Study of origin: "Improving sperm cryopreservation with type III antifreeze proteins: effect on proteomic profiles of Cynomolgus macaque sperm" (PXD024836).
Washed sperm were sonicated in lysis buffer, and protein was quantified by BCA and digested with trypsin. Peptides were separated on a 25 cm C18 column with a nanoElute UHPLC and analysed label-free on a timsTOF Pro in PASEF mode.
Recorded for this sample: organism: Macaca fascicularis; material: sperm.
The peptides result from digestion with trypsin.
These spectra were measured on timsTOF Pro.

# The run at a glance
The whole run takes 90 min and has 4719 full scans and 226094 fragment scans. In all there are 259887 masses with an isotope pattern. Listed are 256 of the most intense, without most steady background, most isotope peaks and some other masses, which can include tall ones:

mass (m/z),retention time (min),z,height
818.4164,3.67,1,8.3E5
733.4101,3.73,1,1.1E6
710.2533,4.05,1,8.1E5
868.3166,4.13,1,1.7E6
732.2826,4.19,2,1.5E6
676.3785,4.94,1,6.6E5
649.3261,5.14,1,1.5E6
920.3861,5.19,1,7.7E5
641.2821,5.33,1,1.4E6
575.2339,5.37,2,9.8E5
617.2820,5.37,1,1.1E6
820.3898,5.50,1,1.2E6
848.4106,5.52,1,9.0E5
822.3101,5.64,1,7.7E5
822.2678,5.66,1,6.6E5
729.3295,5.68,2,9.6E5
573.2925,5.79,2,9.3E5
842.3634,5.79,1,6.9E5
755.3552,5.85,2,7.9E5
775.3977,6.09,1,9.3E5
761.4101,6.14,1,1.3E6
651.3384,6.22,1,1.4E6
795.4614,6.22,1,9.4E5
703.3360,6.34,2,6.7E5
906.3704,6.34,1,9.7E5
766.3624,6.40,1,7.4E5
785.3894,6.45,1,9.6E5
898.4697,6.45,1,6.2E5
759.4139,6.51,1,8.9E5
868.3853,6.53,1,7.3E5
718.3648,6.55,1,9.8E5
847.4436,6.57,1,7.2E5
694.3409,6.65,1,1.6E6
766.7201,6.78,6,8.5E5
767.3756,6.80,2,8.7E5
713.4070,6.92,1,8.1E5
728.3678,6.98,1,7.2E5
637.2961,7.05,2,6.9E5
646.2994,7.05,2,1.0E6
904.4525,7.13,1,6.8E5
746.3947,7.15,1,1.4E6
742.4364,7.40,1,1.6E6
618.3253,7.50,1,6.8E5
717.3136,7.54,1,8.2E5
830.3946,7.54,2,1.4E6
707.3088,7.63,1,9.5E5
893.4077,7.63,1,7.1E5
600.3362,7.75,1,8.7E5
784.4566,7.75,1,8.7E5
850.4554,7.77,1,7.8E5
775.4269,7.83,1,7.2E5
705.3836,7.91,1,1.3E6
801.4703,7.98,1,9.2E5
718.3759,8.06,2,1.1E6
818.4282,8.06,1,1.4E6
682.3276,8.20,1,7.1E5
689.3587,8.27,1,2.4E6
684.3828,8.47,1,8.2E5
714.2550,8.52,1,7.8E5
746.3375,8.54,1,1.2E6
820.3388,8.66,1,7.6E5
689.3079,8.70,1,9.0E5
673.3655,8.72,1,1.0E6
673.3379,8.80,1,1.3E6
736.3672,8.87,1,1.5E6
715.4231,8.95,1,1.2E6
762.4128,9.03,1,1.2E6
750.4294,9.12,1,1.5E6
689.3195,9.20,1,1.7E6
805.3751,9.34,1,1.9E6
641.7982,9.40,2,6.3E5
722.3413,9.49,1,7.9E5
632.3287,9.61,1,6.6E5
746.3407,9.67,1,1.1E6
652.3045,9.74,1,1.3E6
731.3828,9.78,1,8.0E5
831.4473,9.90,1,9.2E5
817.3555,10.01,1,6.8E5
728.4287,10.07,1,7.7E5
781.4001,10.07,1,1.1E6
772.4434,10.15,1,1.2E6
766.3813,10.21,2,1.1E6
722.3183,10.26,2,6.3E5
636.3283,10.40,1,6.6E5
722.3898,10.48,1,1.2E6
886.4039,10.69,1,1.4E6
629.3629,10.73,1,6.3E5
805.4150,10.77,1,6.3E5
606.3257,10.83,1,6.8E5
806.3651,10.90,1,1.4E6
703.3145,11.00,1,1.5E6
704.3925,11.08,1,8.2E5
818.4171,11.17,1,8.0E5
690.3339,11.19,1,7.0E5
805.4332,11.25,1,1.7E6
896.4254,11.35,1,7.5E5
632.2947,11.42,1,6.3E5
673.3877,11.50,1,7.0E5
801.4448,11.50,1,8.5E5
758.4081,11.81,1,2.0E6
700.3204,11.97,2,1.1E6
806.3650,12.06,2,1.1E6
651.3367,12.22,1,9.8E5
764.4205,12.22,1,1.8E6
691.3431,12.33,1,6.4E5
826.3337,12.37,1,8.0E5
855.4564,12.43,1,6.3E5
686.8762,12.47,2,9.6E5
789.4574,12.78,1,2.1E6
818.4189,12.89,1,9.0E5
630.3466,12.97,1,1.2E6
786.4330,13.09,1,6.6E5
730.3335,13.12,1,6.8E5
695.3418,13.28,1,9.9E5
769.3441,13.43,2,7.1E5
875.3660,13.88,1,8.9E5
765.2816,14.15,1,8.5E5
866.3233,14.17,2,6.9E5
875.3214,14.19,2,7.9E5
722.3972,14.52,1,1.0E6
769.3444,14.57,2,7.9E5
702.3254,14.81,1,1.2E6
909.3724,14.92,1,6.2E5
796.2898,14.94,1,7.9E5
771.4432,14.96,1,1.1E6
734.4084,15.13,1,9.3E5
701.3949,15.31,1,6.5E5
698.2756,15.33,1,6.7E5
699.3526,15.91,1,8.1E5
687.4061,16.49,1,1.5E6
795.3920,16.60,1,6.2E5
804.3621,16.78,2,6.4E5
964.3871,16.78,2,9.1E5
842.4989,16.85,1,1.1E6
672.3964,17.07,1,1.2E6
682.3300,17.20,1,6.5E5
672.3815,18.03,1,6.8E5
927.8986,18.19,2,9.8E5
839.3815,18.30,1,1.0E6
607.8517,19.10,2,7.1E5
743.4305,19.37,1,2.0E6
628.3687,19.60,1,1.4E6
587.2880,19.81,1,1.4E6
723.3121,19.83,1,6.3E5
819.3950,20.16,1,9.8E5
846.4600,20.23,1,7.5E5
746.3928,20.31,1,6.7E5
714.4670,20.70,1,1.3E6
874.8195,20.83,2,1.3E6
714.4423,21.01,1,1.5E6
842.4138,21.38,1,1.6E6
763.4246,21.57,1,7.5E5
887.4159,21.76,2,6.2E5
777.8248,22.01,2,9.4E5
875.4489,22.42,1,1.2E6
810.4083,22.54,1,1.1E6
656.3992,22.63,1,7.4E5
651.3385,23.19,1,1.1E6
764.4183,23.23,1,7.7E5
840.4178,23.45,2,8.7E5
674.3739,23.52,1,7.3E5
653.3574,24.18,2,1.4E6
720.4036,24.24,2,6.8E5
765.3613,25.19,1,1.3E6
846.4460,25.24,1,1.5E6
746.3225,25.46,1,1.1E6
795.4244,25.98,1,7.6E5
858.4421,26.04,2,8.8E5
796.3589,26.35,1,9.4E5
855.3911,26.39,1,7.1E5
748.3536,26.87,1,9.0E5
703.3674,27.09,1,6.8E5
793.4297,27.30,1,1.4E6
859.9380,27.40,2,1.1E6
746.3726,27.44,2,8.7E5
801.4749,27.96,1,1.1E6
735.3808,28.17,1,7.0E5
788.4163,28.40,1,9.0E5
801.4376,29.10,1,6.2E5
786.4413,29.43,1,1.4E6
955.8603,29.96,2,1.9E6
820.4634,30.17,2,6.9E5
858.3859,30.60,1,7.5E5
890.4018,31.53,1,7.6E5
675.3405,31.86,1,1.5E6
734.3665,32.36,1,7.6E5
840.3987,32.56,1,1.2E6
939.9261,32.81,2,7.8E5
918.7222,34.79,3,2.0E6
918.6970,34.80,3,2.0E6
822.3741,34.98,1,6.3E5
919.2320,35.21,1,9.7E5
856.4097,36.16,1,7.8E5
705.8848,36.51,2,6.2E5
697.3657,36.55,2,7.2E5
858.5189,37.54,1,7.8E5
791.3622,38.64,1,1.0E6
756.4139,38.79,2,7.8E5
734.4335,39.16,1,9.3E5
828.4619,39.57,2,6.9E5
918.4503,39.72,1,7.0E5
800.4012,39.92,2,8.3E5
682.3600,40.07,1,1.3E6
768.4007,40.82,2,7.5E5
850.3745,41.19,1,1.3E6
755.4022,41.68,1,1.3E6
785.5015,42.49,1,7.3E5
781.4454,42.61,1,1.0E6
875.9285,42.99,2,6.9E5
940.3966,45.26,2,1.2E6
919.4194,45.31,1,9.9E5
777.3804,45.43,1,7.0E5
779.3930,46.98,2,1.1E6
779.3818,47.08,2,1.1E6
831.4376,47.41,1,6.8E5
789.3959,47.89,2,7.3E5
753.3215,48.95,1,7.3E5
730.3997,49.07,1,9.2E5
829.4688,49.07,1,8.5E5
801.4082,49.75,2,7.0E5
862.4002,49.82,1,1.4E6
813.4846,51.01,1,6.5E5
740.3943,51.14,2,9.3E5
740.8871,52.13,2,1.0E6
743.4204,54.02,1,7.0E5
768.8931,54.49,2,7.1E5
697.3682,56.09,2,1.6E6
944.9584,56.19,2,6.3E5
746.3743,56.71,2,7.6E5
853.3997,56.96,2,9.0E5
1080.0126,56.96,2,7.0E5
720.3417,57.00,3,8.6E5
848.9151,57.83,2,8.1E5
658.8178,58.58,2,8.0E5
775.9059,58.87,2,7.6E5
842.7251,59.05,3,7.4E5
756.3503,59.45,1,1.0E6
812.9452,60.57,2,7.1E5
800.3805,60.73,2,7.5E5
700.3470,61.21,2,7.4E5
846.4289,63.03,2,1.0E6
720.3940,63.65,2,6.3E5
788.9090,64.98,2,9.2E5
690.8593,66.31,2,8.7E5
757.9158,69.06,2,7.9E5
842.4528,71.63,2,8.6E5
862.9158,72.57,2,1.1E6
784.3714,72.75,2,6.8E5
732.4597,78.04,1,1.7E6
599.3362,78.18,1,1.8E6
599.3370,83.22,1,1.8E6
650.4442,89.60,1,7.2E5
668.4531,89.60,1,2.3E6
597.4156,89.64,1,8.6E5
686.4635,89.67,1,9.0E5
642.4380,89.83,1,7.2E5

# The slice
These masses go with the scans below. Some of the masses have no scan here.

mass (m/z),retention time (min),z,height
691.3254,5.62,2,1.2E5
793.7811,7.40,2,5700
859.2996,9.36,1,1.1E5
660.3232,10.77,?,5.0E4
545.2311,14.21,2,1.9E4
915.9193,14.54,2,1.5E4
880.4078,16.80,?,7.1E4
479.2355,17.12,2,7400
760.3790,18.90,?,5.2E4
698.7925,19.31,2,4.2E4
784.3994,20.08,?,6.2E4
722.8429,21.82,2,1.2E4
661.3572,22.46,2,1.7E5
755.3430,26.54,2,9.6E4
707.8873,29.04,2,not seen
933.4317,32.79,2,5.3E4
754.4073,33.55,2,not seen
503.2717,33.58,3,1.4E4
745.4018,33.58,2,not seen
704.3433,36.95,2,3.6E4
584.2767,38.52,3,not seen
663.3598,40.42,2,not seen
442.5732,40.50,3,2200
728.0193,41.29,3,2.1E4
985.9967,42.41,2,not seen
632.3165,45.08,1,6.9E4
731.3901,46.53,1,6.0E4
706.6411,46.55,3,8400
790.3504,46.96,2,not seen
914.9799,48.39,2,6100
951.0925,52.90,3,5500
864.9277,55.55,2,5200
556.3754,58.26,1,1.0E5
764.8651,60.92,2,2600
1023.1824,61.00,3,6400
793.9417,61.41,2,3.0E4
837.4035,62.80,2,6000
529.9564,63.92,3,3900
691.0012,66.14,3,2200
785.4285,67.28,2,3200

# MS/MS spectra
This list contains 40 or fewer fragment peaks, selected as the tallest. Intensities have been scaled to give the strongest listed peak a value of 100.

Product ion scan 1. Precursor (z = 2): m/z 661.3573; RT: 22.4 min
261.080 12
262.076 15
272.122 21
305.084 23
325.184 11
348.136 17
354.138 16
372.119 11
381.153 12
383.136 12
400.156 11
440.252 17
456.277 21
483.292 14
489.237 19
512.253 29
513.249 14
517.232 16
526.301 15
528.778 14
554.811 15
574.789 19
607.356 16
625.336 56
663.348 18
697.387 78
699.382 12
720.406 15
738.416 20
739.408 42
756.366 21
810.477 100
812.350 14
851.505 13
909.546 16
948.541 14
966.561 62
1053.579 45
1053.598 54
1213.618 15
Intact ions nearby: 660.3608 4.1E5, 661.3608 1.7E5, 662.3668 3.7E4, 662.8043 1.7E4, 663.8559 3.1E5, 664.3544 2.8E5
Assigned peaks:
272.122 → b3
512.253 → y4
625.336 → y5
697.387 → b7
738.416 → y6
810.477 → b8
851.505 → y7
Top hit: DVGAQILLHNNK
Assignment confidence: good, 90%
Also possible: none in contention

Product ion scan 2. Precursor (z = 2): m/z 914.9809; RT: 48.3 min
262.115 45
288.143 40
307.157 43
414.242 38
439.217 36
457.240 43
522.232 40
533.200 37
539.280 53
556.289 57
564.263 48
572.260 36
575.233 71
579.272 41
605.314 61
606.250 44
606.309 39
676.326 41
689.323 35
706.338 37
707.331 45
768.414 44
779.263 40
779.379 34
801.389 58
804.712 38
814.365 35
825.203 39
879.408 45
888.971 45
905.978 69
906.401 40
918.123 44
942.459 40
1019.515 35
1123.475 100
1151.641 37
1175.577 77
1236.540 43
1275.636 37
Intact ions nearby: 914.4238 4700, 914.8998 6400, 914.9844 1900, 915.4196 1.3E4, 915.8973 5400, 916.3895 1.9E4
Assigned peaks:
457.240 → b4
539.280 → b5-NH3
605.314 → y5
905.978 → prec-H2O++
Top hit: QLSQVVDGGGIGIIEESK
Assignment confidence: tentative, 55%
Also possible: SKAGPLDVGLRGAM[+15.9949]PTSR - speculative, 10%
More than one sequence is compatible with the scan.

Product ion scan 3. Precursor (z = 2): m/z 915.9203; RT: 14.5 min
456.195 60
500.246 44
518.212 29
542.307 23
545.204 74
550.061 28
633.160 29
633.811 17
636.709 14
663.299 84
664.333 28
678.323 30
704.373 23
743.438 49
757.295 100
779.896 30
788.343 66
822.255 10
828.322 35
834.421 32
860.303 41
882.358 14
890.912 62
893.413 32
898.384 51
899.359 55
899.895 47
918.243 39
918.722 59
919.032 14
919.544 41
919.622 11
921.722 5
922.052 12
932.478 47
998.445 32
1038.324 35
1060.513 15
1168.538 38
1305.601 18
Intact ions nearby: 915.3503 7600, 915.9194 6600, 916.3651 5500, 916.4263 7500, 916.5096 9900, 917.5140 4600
Assigned peaks:
500.246 → b5
663.299 → b6
757.295 → y8
828.322 → y9
882.358 → y10-NH3
899.359 → y10
932.478 → b9
998.445 → y11
1168.538 → y13
1305.601 → b13
Top hit: KEGGQYGLVAAC[+57.0215]AAGGQGH
Assignment confidence: good, 90%
Also possible: none in contention

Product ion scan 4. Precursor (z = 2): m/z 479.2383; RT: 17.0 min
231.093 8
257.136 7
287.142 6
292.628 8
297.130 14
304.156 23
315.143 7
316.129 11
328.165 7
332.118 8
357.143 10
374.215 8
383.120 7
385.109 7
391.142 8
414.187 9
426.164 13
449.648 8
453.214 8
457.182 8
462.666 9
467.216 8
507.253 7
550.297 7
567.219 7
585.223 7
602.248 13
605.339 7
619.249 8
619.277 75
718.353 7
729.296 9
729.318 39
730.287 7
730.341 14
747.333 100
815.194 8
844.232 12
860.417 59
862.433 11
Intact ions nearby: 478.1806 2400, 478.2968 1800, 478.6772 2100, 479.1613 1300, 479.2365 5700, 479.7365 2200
Assigned peaks:
304.156 → y2
315.143 → QW internal
316.129 → WE internal
602.248 → y4-NH3
619.277 → y4
729.318 → y5-H2O
747.333 → y5
860.417 → y6
Top hit: PIQWEER
Assignment confidence: good, 90%
Also possible: none in contention

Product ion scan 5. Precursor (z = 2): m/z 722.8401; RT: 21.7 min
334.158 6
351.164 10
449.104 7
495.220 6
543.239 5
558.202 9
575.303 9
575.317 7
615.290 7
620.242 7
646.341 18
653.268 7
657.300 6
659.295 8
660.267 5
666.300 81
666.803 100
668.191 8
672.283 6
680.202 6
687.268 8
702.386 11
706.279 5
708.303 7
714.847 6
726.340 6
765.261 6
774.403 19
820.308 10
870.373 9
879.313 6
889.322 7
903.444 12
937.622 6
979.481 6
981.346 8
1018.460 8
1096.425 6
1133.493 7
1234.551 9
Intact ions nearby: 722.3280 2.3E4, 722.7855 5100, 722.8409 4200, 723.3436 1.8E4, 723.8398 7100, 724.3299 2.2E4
Assigned peaks:
558.202 → PTDDE internal
575.317 → y5
646.341 → y6
653.268 → b6-H2O
657.300 → y12-H2O++
666.300 → y12++
666.803 → y12++ iso1
774.403 → y7
870.373 → b8
903.444 → y8
1018.460 → y9
1133.493 → y10
1234.551 → y11
Top hit: IPTDDEQATGLER
Assignment confidence: firm, 99%
Also possible: none in contention

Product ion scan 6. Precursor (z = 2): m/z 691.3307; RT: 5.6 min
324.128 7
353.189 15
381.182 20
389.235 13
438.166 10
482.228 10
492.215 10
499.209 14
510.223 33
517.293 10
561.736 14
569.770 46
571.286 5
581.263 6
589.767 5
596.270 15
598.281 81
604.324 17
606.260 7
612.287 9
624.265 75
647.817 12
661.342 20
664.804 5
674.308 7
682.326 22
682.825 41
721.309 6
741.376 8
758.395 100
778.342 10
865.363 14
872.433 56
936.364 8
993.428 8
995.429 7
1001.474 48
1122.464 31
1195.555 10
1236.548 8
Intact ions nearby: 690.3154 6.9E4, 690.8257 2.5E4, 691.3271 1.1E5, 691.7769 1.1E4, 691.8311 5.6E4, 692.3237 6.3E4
Assigned peaks:
324.128 → GHE internal
353.189 → a4
381.182 → b4
389.235 → y3
438.166 → GHEN internal
482.228 → a5
492.215 → b5-H2O
499.209 → PGSQE internal
510.223 → b5
517.293 → y4
561.736 → b11++
569.770 → y10++
589.767 → y11-NH3++
596.270 → a6
598.281 → y11++
604.324 → y5
606.260 → b6-H2O
612.287 → PGSQEL internal
624.265 → b6
647.817 → y12++
661.342 → y6
682.326 → prec-H2O++
682.825 → prec-NH3++
721.309 → b7
741.376 → y7-NH3
758.395 → y7
778.342 → b8
865.363 → b9
872.433 → y8
993.428 → b10
1001.474 → y9
1122.464 → b11
1195.555 → y11
Top hit: SVGHENPGSQELK
Assignment confidence: firm, 99%
Also possible: none in contention

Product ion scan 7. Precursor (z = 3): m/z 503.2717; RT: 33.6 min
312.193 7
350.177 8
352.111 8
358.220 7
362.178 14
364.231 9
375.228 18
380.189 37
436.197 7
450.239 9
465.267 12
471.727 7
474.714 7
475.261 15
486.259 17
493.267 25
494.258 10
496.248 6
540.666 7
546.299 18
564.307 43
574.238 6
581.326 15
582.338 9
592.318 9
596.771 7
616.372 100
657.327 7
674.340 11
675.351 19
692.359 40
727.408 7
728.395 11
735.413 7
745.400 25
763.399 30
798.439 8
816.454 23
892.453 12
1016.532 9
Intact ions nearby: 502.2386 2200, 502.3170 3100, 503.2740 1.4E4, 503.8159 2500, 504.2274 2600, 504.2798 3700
Assigned peaks:
362.178 → b3-H2O
364.231 → LHL internal
375.228 → y3
380.189 → b3
450.239 → HLAQ internal
475.261 → b4-H2O
486.259 → y4-NH3
493.267 → b4
494.258 → b9-H2O++
546.299 → b5-H2O
564.307 → b5
616.372 → y5
675.351 → b6-NH3
692.359 → b6
727.408 → y6-H2O
728.395 → y6-NH3
745.400 → b7-H2O
763.399 → b7
798.439 → y7-H2O
816.454 → y7
892.453 → b8
Top hit: ELHLAQAEIQSLR
Assignment confidence: firm, 99%
Also possible: none in contention

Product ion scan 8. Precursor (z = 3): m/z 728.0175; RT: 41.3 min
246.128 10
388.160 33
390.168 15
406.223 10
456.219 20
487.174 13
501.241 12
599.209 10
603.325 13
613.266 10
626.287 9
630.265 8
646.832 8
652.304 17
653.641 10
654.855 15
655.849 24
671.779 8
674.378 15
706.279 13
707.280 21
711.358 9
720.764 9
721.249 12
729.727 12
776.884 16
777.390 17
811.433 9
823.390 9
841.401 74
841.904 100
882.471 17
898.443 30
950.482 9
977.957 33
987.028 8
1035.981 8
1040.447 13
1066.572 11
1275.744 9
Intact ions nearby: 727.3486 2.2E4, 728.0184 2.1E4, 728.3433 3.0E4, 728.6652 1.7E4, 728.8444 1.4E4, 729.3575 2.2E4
Assigned peaks:
388.160 → b3
406.223 → y7++
501.241 → b4
613.266 → b5-NH3
652.304 → y18+++
654.855 → y13++
674.378 → y6
776.884 → y15++
777.390 → y15++ iso1
811.433 → y7
841.401 → y16++
841.904 → y16++ iso1
882.471 → y8
977.957 → y18++
Top hit: LNC[+57.0215]IEDEGGQALAHALQTNK
Assignment confidence: good, 90%
Also possible: none in contention

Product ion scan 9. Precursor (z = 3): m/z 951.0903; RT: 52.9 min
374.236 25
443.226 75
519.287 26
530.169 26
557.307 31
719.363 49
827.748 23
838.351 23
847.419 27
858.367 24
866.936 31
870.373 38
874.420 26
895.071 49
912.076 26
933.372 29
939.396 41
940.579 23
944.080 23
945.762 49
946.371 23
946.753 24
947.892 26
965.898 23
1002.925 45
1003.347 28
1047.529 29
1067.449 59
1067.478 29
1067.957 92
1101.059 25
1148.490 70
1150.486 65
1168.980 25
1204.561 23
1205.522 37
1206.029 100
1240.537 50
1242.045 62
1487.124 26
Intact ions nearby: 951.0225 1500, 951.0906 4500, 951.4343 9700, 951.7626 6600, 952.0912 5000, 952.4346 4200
Assigned peaks:
374.236 → y4
443.226 → b5
719.363 → b7
838.351 → y15++
847.419 → b8
946.371 → y17++
1002.925 → y18++
1047.529 → b10
1148.490 → y20++
1240.537 → y22++
Top hit: ATAQALYQLSEDADNC[+57.0215]ITMHEN[+0.9840]GAVK
Assignment confidence: fair, 70%
Also possible: ATAQALYQLSEDADN[+0.9840]C[+57.0215]ITMHENGAVK - speculative, 10%
The site of the modification is ambiguous.

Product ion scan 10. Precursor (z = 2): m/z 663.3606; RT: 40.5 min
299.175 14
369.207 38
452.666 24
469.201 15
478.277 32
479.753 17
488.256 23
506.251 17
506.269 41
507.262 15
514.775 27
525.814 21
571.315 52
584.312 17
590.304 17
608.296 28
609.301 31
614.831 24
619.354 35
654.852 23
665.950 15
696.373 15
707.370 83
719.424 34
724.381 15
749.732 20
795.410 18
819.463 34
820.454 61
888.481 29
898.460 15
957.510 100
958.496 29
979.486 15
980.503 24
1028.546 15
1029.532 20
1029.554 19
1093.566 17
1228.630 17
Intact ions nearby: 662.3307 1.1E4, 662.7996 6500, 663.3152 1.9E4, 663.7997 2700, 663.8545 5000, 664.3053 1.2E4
Assigned peaks:
369.207 → b4
488.256 → b5-H2O
506.269 → b5
507.262 → y4
514.775 → y9++
571.315 → y10++
590.304 → b11++
608.296 → y5
614.831 → y11++
619.354 → b6
654.852 → prec-NH3++
707.370 → y6
819.463 → b8
820.454 → y7
957.510 → y8
979.486 → b9
1028.546 → y9
Top hit: PSLAHLVTC[+57.0215]LSK
Assignment confidence: firm, 99%
Also possible: none in contention

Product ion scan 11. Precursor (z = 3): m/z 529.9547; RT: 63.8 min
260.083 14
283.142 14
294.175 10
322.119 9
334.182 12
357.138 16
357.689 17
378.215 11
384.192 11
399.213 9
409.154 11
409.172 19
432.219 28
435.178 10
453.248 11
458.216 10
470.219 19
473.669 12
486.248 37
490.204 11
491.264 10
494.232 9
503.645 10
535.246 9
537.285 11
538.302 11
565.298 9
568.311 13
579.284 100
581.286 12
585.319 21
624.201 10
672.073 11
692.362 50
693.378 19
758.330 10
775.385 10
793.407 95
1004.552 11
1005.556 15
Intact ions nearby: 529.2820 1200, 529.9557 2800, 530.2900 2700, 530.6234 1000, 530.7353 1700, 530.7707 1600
Assigned peaks:
260.083 → N[+0.9840]GS internal
357.138 → N[+0.9840]GSP internal
432.219 → y3
537.285 → y9-NH3++
565.298 → y10-H2O++
579.284 → y4
585.319 → b6
692.362 → y5
793.407 → y6
Top hit: LVIN[+0.9840]GSPITIFQER
Assignment confidence: fair, 80%
Also possible: none in contention

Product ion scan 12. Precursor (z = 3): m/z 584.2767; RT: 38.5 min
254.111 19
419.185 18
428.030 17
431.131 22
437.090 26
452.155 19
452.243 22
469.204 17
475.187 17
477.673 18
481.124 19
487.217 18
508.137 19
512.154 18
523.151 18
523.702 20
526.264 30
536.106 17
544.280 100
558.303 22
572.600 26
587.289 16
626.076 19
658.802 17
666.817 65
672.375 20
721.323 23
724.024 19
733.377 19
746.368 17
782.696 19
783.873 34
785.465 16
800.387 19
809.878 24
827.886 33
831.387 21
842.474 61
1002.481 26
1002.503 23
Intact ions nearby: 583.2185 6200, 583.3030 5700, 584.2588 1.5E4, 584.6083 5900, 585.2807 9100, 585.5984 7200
Assigned peaks:
254.111 → b3-H2O
419.185 → b4
452.155 → SFC[+57.0215]G internal
526.264 → y5-H2O
544.280 → y5
558.303 → y10++
666.817 → y12++
672.375 → y6
783.873 → y14++
785.465 → y7
842.474 → y8
1002.503 → y9
Top hit: PSSFC[+57.0215]GIC[+57.0215]GLKPTGNR
Assignment confidence: firm, 99%
Also possible: none in contention

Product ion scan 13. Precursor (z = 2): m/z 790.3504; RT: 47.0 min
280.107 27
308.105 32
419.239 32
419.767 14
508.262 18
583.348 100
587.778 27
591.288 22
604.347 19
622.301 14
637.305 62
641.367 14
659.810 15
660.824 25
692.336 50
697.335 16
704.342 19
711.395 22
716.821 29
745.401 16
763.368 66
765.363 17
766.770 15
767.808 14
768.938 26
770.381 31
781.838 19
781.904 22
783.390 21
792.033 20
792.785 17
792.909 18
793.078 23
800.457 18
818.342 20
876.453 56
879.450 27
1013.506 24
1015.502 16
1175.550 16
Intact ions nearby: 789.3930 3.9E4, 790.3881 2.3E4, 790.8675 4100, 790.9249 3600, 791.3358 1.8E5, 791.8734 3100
Assigned peaks:
280.107 → a2
308.105 → b2
419.239 → y3
591.288 → y5
692.336 → y6
716.821 → y12++
763.368 → y7
781.838 → prec-NH3++
876.453 → y8
1013.506 → y9
Top hit: FC[+57.0215]VC[+57.0215]HLATGDMLR
Assignment confidence: firm, 99%
Also possible: none in contention

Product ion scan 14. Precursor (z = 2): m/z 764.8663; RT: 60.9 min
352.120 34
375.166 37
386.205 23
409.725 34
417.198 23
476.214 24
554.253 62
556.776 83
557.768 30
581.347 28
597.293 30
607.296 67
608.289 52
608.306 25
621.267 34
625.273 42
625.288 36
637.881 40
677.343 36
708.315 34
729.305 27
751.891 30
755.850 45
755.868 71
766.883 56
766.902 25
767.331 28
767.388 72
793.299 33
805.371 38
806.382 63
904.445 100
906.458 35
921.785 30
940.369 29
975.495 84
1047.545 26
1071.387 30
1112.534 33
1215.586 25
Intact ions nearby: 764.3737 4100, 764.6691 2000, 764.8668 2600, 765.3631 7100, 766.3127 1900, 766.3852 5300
Assigned peaks:
386.205 → y3-NH3
417.198 → b4
554.253 → b5
556.776 → y9++
597.293 → a6
607.296 → y10++
625.288 → b6
755.868 → prec-H2O++
805.371 → y6
904.445 → y7
975.495 → y8
1112.534 → y9
Top hit: DSLTHAVESWLDR
Assignment confidence: good, 90%
Also possible: none in contention

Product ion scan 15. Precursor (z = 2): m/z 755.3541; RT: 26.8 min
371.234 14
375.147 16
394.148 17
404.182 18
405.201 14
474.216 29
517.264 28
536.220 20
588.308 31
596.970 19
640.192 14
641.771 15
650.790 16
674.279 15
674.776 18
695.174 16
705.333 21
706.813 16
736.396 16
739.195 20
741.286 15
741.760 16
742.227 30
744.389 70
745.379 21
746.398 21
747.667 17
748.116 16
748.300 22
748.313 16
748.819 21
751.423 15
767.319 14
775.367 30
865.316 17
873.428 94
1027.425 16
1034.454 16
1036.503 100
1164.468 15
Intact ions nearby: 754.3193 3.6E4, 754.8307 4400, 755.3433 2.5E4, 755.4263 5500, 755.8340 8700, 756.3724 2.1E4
Assigned peaks:
375.147 → b4
404.182 → y4
474.216 → b5
517.264 → y5
588.308 → y6
744.389 → y8
748.313 → b7-H2O
873.428 → y9
1036.503 → y10
Top hit: TTDGVYEGVAIGGDR
Assignment confidence: firm, 99%
Also possible: none in contention

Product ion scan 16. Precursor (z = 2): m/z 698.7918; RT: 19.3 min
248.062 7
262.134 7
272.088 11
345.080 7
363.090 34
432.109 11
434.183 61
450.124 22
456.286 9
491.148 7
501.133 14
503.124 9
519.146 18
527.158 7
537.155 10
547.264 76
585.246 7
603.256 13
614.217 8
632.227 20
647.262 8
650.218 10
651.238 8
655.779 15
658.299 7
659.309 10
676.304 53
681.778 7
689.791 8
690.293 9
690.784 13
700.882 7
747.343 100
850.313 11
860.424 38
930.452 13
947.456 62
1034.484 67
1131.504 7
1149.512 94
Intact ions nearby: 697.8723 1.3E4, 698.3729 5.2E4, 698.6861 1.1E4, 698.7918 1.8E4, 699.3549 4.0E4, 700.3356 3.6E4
Assigned peaks:
262.134 → y2
345.080 → b3-H2O
363.090 → b3
432.109 → b4-H2O
434.183 → y4
450.124 → b4
519.146 → b5-H2O
537.155 → b5
547.264 → y5
632.227 → b6-H2O
658.299 → y6-H2O
676.304 → y6
747.343 → y7
850.313 → b8
860.424 → y8
947.456 → y9
1034.484 → y10
1131.504 → y11-H2O
1149.512 → y11
Top hit: SC[+57.0215]DSSLAELGDDK
Assignment confidence: firm, 99%
Also possible: none in contention

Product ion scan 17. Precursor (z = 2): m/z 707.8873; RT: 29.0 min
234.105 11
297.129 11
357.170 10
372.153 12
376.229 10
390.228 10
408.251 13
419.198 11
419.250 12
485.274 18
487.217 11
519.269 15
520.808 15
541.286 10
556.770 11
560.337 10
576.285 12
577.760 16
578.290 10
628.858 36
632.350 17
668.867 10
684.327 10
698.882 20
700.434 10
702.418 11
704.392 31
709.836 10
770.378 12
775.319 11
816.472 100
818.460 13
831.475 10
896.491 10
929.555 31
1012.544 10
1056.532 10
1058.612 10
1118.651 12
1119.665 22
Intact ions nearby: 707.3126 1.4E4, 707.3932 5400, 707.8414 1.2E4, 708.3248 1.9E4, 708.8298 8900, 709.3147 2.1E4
Assigned peaks:
357.170 → VEQ internal
390.228 → y3
519.269 → y4
632.350 → y5
698.882 → prec-H2O++
816.472 → y7
896.491 → b8
929.555 → y8
Top hit: EVEQILALEDKK
Assignment confidence: good, 90%
Also possible: none in contention

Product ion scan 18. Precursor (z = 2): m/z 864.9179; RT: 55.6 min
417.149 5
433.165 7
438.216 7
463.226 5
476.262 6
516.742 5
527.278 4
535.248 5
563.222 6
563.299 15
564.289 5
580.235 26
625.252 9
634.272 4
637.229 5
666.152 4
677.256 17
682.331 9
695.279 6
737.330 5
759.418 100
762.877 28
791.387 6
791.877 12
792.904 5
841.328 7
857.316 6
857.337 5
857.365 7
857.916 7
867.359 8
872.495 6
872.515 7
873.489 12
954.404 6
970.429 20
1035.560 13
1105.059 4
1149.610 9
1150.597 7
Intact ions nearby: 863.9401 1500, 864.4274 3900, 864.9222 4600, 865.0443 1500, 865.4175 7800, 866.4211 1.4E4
Assigned peaks:
433.165 → GPYD internal
476.262 → y4
563.299 → y5
580.235 → b5
677.256 → b6-NH3
759.418 → y7
762.877 → y13++
791.387 → y14++
857.337 → b7
872.495 → y8
970.429 → b8
1035.560 → y9
1149.610 → y10
Top hit: FGPYDNYIPVSELSK
Assignment confidence: firm, 99%
Also possible: none in contention

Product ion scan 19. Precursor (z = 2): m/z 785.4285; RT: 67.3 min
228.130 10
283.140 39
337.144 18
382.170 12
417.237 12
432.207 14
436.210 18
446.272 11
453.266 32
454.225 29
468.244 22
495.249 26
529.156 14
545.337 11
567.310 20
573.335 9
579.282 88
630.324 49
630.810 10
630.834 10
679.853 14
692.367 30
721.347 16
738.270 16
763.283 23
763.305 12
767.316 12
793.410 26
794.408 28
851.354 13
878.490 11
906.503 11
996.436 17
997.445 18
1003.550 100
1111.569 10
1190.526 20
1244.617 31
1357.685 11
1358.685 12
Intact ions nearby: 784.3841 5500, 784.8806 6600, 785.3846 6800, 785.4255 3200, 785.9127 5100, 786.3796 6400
Assigned peaks:
567.310 → b6
579.282 → y4
692.367 → y5
793.410 → y6
878.490 → b9
906.503 → y7
1003.550 → y8
1244.617 → y11
Top hit: LVIN[-17.0265]GSPITIFQER
Assignment confidence: fair, 70%
Also possible: none in contention

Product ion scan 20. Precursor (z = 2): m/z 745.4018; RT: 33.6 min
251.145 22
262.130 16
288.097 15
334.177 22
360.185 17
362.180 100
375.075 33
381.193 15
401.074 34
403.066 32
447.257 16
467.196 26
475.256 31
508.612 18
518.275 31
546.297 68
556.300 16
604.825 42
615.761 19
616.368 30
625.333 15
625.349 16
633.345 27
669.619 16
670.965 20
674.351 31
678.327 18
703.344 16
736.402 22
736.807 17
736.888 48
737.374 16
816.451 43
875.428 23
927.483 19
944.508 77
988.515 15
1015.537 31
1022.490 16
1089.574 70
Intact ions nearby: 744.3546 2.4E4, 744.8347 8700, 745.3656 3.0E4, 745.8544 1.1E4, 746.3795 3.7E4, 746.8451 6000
Compared with scan 7, the neutral mass is about 18.00 Da lighter. The peaks in common include that scan's y5 and y7. Moved by the same mass: scan 7's b3 to 362.180, b4 to 475.256, b5 to 546.297, b6 to 674.351.
Assigned peaks:
251.145 → LH internal
362.180 → b3
475.256 → b4
546.297 → b5
556.300 → y10-NH3++
616.368 → y5
633.345 → y11++
674.351 → b6
736.402 → prec-H2O++
736.888 → prec-NH3++
816.451 → y7
927.483 → y8-NH3
944.508 → y8
1015.537 → y9
Top hit: E[-18.0106]LHLAQAEIQSLR
Assignment confidence: good, 85%
Also possible: none in contention

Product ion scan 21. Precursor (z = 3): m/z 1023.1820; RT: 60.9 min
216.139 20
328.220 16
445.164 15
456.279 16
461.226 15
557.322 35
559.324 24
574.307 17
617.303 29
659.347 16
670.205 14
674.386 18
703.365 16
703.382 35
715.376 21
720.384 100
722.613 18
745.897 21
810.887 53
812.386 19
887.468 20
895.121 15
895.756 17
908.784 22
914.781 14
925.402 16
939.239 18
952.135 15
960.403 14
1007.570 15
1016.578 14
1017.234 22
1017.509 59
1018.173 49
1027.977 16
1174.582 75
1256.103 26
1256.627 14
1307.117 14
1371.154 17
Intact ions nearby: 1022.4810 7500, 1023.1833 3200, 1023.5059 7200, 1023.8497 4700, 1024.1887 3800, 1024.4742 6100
Assigned peaks:
328.220 → b3
456.279 → b4
557.322 → b5
703.365 → b6-NH3
720.384 → b6
810.887 → y15++
1017.509 → prec-NH3+++
1174.582 → y22++
1256.103 → y23++
Top hit: TLLQTYPVVSMTLPQTYSASTTTTTPHK
Assignment confidence: tentative, 60%
Also possible: none in contention

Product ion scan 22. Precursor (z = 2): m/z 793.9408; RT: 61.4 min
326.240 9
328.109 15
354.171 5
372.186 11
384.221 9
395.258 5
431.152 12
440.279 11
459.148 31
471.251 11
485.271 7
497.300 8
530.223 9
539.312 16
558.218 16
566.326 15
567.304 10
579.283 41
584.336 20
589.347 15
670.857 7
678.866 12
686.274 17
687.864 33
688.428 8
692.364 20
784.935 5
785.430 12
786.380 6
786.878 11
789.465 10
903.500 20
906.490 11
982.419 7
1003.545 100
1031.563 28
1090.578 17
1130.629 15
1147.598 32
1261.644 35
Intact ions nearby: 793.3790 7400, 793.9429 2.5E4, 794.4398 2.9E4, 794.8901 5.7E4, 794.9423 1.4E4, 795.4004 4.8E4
Assigned peaks:
326.240 → b3
372.186 → INGS internal
384.221 → VING internal
440.279 → b4
497.300 → b5
566.326 → b6-H2O
567.304 → b6-NH3
579.283 → y4
584.336 → b6
678.866 → y12-H2O++
687.864 → y12++
692.364 → y5
784.935 → prec-H2O++
785.430 → prec-NH3++
906.490 → y7
1003.545 → y8
1090.578 → y9
1147.598 → y10
1261.644 → y11
Top hit: LVINGSPITIFQER
Assignment confidence: firm, 99%
Also possible: none in contention

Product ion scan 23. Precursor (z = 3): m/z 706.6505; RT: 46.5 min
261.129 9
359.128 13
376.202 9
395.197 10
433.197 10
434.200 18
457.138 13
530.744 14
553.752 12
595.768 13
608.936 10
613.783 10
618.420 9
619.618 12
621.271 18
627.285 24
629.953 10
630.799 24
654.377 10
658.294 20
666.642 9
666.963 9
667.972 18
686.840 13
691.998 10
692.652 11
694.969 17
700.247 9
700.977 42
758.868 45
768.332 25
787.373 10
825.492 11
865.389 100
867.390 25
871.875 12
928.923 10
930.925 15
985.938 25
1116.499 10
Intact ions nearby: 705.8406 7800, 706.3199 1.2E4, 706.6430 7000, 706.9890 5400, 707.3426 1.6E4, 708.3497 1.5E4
Assigned peaks:
359.128 → b3
395.197 → SLGH internal
433.197 → y8++
619.618 → y18+++
621.271 → y6
627.285 → b12++
686.840 → y13++
700.977 → prec-NH3+++
758.868 → y15++
768.332 → y7
787.373 → y16++
865.389 → y8
928.923 → y18++
985.938 → y19++
1116.499 → b11
Top hit: FNN[-17.0265]WGGSLSLGHPFGATGC[+57.0215]R
Assignment confidence: fair, 65%
Also possible: FN[-17.0265]NWGGSLSLGHPFGATGC[+57.0215]R - speculative, 10%
The site of the modification is ambiguous.

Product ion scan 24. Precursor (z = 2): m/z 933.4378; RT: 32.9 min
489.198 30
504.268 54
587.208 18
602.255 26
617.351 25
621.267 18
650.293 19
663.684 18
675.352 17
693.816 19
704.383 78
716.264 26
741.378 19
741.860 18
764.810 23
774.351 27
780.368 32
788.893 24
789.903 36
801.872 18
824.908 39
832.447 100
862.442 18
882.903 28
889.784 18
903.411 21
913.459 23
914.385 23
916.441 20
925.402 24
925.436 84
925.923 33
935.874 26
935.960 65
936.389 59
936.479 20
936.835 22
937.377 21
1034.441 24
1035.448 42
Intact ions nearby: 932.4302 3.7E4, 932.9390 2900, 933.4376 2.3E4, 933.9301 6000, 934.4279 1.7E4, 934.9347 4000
Assigned peaks:
504.268 → y4
602.255 → b6-H2O
617.351 → y5
704.383 → y6
780.368 → y14-NH3++
788.893 → y14++
832.447 → y7
1034.441 → b10
Top hit: MSAQTTSNNVQSIIESR
Assignment confidence: fair, 70%
Also possible: none in contention

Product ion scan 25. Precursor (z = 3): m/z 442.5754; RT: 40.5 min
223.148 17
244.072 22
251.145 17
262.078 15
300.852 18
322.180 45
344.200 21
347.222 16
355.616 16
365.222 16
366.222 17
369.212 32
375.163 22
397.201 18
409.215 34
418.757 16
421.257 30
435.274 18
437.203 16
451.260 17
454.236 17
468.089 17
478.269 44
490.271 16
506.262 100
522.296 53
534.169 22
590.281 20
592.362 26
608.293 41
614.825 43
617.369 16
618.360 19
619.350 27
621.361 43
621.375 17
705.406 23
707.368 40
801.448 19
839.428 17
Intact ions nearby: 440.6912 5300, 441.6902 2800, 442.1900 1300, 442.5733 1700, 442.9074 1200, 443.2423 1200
The same neutral mass as scan 10, at another charge and at about the same time. Recurring here: that scan's b4, b5, b6, y5, y6 and y11++.
Assigned peaks:
347.222 → y3
369.212 → b4
375.163 → TC[+57.0215]L internal
409.215 → SLAH internal
451.260 → HLVT internal
478.269 → a5
506.262 → b5
590.281 → y5-H2O
608.293 → y5
614.825 → y11++
619.350 → b6
707.368 → y6
801.448 → b8-H2O
Top hit: PSLAHLVTC[+57.0215]LSK
Assignment confidence: fair, 70%
Also possible: none in contention

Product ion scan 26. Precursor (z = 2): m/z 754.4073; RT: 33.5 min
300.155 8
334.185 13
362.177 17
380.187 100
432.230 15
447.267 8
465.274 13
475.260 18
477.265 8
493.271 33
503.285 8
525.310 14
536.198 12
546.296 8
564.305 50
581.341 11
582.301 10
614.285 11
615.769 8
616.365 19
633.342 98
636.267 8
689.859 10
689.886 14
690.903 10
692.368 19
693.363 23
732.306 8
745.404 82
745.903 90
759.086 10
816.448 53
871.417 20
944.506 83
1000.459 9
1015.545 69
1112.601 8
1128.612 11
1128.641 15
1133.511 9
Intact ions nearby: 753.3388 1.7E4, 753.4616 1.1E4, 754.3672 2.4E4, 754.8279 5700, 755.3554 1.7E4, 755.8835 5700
Same neutral mass as scan 7, at another charge and at about the same time. The peaks in common include that scan's b3, b4, b5, b6, y5 and y7.
Assigned peaks:
362.177 → b3-H2O
380.187 → b3
465.274 → a4
475.260 → b4-H2O
493.271 → b4
503.285 → y4
546.296 → b5-H2O
564.305 → b5
616.365 → y5
633.342 → y11++
689.886 → y12++
692.368 → b6
745.404 → prec-H2O++
745.903 → prec-NH3++
816.448 → y7
944.506 → y8
1015.545 → y9
1128.641 → y10
Top hit: ELHLAQAEIQSLR
Assignment confidence: firm, 99%
Also possible: none in contention

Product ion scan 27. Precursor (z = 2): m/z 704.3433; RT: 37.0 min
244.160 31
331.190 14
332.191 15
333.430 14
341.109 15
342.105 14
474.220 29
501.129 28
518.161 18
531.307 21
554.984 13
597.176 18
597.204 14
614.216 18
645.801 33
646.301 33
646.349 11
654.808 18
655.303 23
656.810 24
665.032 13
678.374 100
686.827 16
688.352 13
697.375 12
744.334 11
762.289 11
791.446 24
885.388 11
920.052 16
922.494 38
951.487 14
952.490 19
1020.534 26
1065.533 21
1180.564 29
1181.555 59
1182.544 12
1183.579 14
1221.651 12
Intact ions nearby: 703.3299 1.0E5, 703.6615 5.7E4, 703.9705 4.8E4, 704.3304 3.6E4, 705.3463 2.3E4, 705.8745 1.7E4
Assigned peaks:
244.160 → y2
331.190 → y3
518.161 → QDNC[+57.0215] internal
531.307 → y5
645.801 → y11-H2O++
646.301 → y11-NH3++
654.808 → y11++
678.374 → y6
951.487 → y8
1065.533 → y9
1180.564 → y10
Top hit: VQDNC[+57.0215]IFSISPK
Assignment confidence: fair, 65%
Also possible: VQDNC[+57.0215]LFSISPK - speculative, 35%
The I/L forms fit the peaks equally well.

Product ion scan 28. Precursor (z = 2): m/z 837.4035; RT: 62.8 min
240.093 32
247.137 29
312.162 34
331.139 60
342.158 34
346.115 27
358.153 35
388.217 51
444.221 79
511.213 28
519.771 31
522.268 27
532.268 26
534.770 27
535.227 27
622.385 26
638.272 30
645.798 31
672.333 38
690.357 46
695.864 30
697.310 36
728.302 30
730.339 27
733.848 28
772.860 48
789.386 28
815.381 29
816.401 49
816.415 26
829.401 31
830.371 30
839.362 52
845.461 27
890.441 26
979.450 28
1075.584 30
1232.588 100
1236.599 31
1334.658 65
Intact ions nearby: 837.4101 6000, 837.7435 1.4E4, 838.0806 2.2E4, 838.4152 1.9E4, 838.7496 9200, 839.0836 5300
Assigned peaks: none
Top hit: no confident match

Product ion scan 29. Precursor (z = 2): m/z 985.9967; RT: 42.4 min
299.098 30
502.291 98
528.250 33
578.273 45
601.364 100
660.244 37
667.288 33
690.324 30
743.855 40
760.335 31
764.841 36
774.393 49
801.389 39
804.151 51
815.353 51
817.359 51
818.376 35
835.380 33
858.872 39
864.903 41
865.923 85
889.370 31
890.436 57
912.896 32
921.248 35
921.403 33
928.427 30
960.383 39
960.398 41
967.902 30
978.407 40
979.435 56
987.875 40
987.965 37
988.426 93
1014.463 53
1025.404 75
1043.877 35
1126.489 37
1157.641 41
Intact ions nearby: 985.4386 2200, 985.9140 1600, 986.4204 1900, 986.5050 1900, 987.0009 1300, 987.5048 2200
Assigned peaks:
502.291 → y4
601.364 → y5
1014.463 → b9
1126.489 → b10-NH3
1157.641 → y10
Top hit: LQAQEDEISENLVNIQK
Assignment confidence: good, 90%
Also possible: none in contention

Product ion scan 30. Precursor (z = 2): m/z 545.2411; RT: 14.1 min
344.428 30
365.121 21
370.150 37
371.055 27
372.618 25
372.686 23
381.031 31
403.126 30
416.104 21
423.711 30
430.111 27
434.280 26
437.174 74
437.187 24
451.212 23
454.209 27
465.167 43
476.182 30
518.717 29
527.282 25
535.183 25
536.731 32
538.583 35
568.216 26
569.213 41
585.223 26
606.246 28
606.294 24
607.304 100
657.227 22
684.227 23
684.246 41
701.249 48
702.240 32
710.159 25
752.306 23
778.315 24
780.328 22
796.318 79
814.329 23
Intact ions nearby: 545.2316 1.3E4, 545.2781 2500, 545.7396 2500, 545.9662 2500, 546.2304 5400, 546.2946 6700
Assigned peaks:
372.686 → y6++
465.167 → b4-H2O
536.731 → prec-NH3++
607.304 → y5
701.249 → b6
796.318 → b7-H2O
814.329 → b7
Top hit: EDTHMSLEK
Assignment confidence: good, 95%
Also possible: none in contention

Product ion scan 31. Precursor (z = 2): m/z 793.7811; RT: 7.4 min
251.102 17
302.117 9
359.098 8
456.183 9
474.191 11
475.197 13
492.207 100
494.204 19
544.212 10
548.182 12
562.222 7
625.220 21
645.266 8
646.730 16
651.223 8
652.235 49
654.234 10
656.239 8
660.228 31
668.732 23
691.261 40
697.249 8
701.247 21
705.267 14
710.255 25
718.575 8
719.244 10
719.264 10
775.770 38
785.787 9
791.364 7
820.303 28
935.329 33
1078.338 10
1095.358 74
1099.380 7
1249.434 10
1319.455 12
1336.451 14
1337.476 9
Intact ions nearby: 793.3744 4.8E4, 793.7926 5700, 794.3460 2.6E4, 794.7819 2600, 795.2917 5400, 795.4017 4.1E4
Assigned peaks:
251.102 → y2
474.191 → y5-H2O
492.207 → y5
544.212 → b5-H2O
548.182 → b9++
562.222 → b5
625.220 → b11++
652.235 → y6
660.228 → b12-NH3++
668.732 → b12++
691.261 → b6
710.255 → b13-H2O++
719.264 → b13++
820.303 → b7
935.329 → b8
1078.338 → b9-NH3
1095.358 → b9
1249.434 → b11
1336.451 → b12
Top hit: GKDTC[+57.0215]EEDC[+57.0215]PGSTM
Assignment confidence: firm, 99%
Also possible: none in contention

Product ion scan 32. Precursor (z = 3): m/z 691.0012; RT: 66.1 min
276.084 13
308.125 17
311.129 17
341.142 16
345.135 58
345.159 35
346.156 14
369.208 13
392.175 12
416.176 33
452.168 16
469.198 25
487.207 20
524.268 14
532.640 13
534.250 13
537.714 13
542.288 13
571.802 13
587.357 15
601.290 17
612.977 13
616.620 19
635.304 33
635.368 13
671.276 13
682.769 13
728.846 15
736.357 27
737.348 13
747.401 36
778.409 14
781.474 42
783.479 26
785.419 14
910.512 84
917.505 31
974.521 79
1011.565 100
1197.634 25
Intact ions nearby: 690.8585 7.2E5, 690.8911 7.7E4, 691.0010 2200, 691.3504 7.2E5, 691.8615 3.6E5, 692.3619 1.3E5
Assigned peaks:
635.304 → y10-NH3++
785.419 → b6
910.512 → y7
1011.565 → y8
Top hit: LYHNTRDC[+57.0215]TIPAYYKR
Assignment confidence: tentative, 45%
Also possible: none in contention

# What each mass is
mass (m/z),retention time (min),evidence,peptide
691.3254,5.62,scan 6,SVGHENPGSQELK
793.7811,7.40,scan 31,GKDTC[+57.0215]EEDC[+57.0215]PGSTM
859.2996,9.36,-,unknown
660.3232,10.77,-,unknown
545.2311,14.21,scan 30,EDTHMSLEK
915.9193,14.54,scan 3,KEGGQYGLVAAC[+57.0215]AAGGQGH
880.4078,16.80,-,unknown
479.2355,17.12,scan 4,PIQWEER
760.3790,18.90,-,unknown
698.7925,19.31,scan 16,SC[+57.0215]DSSLAELGDDK
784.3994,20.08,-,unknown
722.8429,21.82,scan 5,IPTDDEQATGLER
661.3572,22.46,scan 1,DVGAQILLHNNK
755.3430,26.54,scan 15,TTDGVYEGVAIGGDR
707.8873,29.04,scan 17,EVEQILALEDKK
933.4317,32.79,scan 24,MSAQTTSNNVQSIIESR (uncertain)
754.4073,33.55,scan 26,ELHLAQAEIQSLR
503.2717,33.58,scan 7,ELHLAQAEIQSLR
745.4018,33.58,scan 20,E[-18.0106]LHLAQAEIQSLR
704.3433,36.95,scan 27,VQDNC[+57.0215]IFSISPK (I or L uncertain)
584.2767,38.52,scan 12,PSSFC[+57.0215]GIC[+57.0215]GLKPTGNR
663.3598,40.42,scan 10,PSLAHLVTC[+57.0215]LSK
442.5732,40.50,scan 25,PSLAHLVTC[+57.0215]LSK (uncertain)
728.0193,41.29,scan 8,LNC[+57.0215]IEDEGGQALAHALQTNK
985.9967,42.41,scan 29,LQAQEDEISENLVNIQK
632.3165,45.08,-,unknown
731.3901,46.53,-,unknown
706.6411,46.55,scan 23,FNN[-17.0265]WGGSLSLGHPFGATGC[+57.0215]R (uncertain)
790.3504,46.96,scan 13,FC[+57.0215]VC[+57.0215]HLATGDMLR
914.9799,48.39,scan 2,QLSQVVDGGGIGIIEESK (uncertain)
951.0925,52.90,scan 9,ATAQALYQLSEDADNC[+57.0215]ITMHEN[+0.9840]GAVK (uncertain)
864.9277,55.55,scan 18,FGPYDNYIPVSELSK
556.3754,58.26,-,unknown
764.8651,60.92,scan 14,DSLTHAVESWLDR
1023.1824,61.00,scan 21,TLLQTYPVVSMTLPQTYSASTTTTTPHK (uncertain)
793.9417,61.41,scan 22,LVINGSPITIFQER
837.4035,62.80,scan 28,unknown
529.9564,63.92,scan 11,LVIN[+0.9840]GSPITIFQER (uncertain)
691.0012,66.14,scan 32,LYHNTRDC[+57.0215]TIPAYYKR (only a guess)
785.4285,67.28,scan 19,LVIN[-17.0265]GSPITIFQER (uncertain)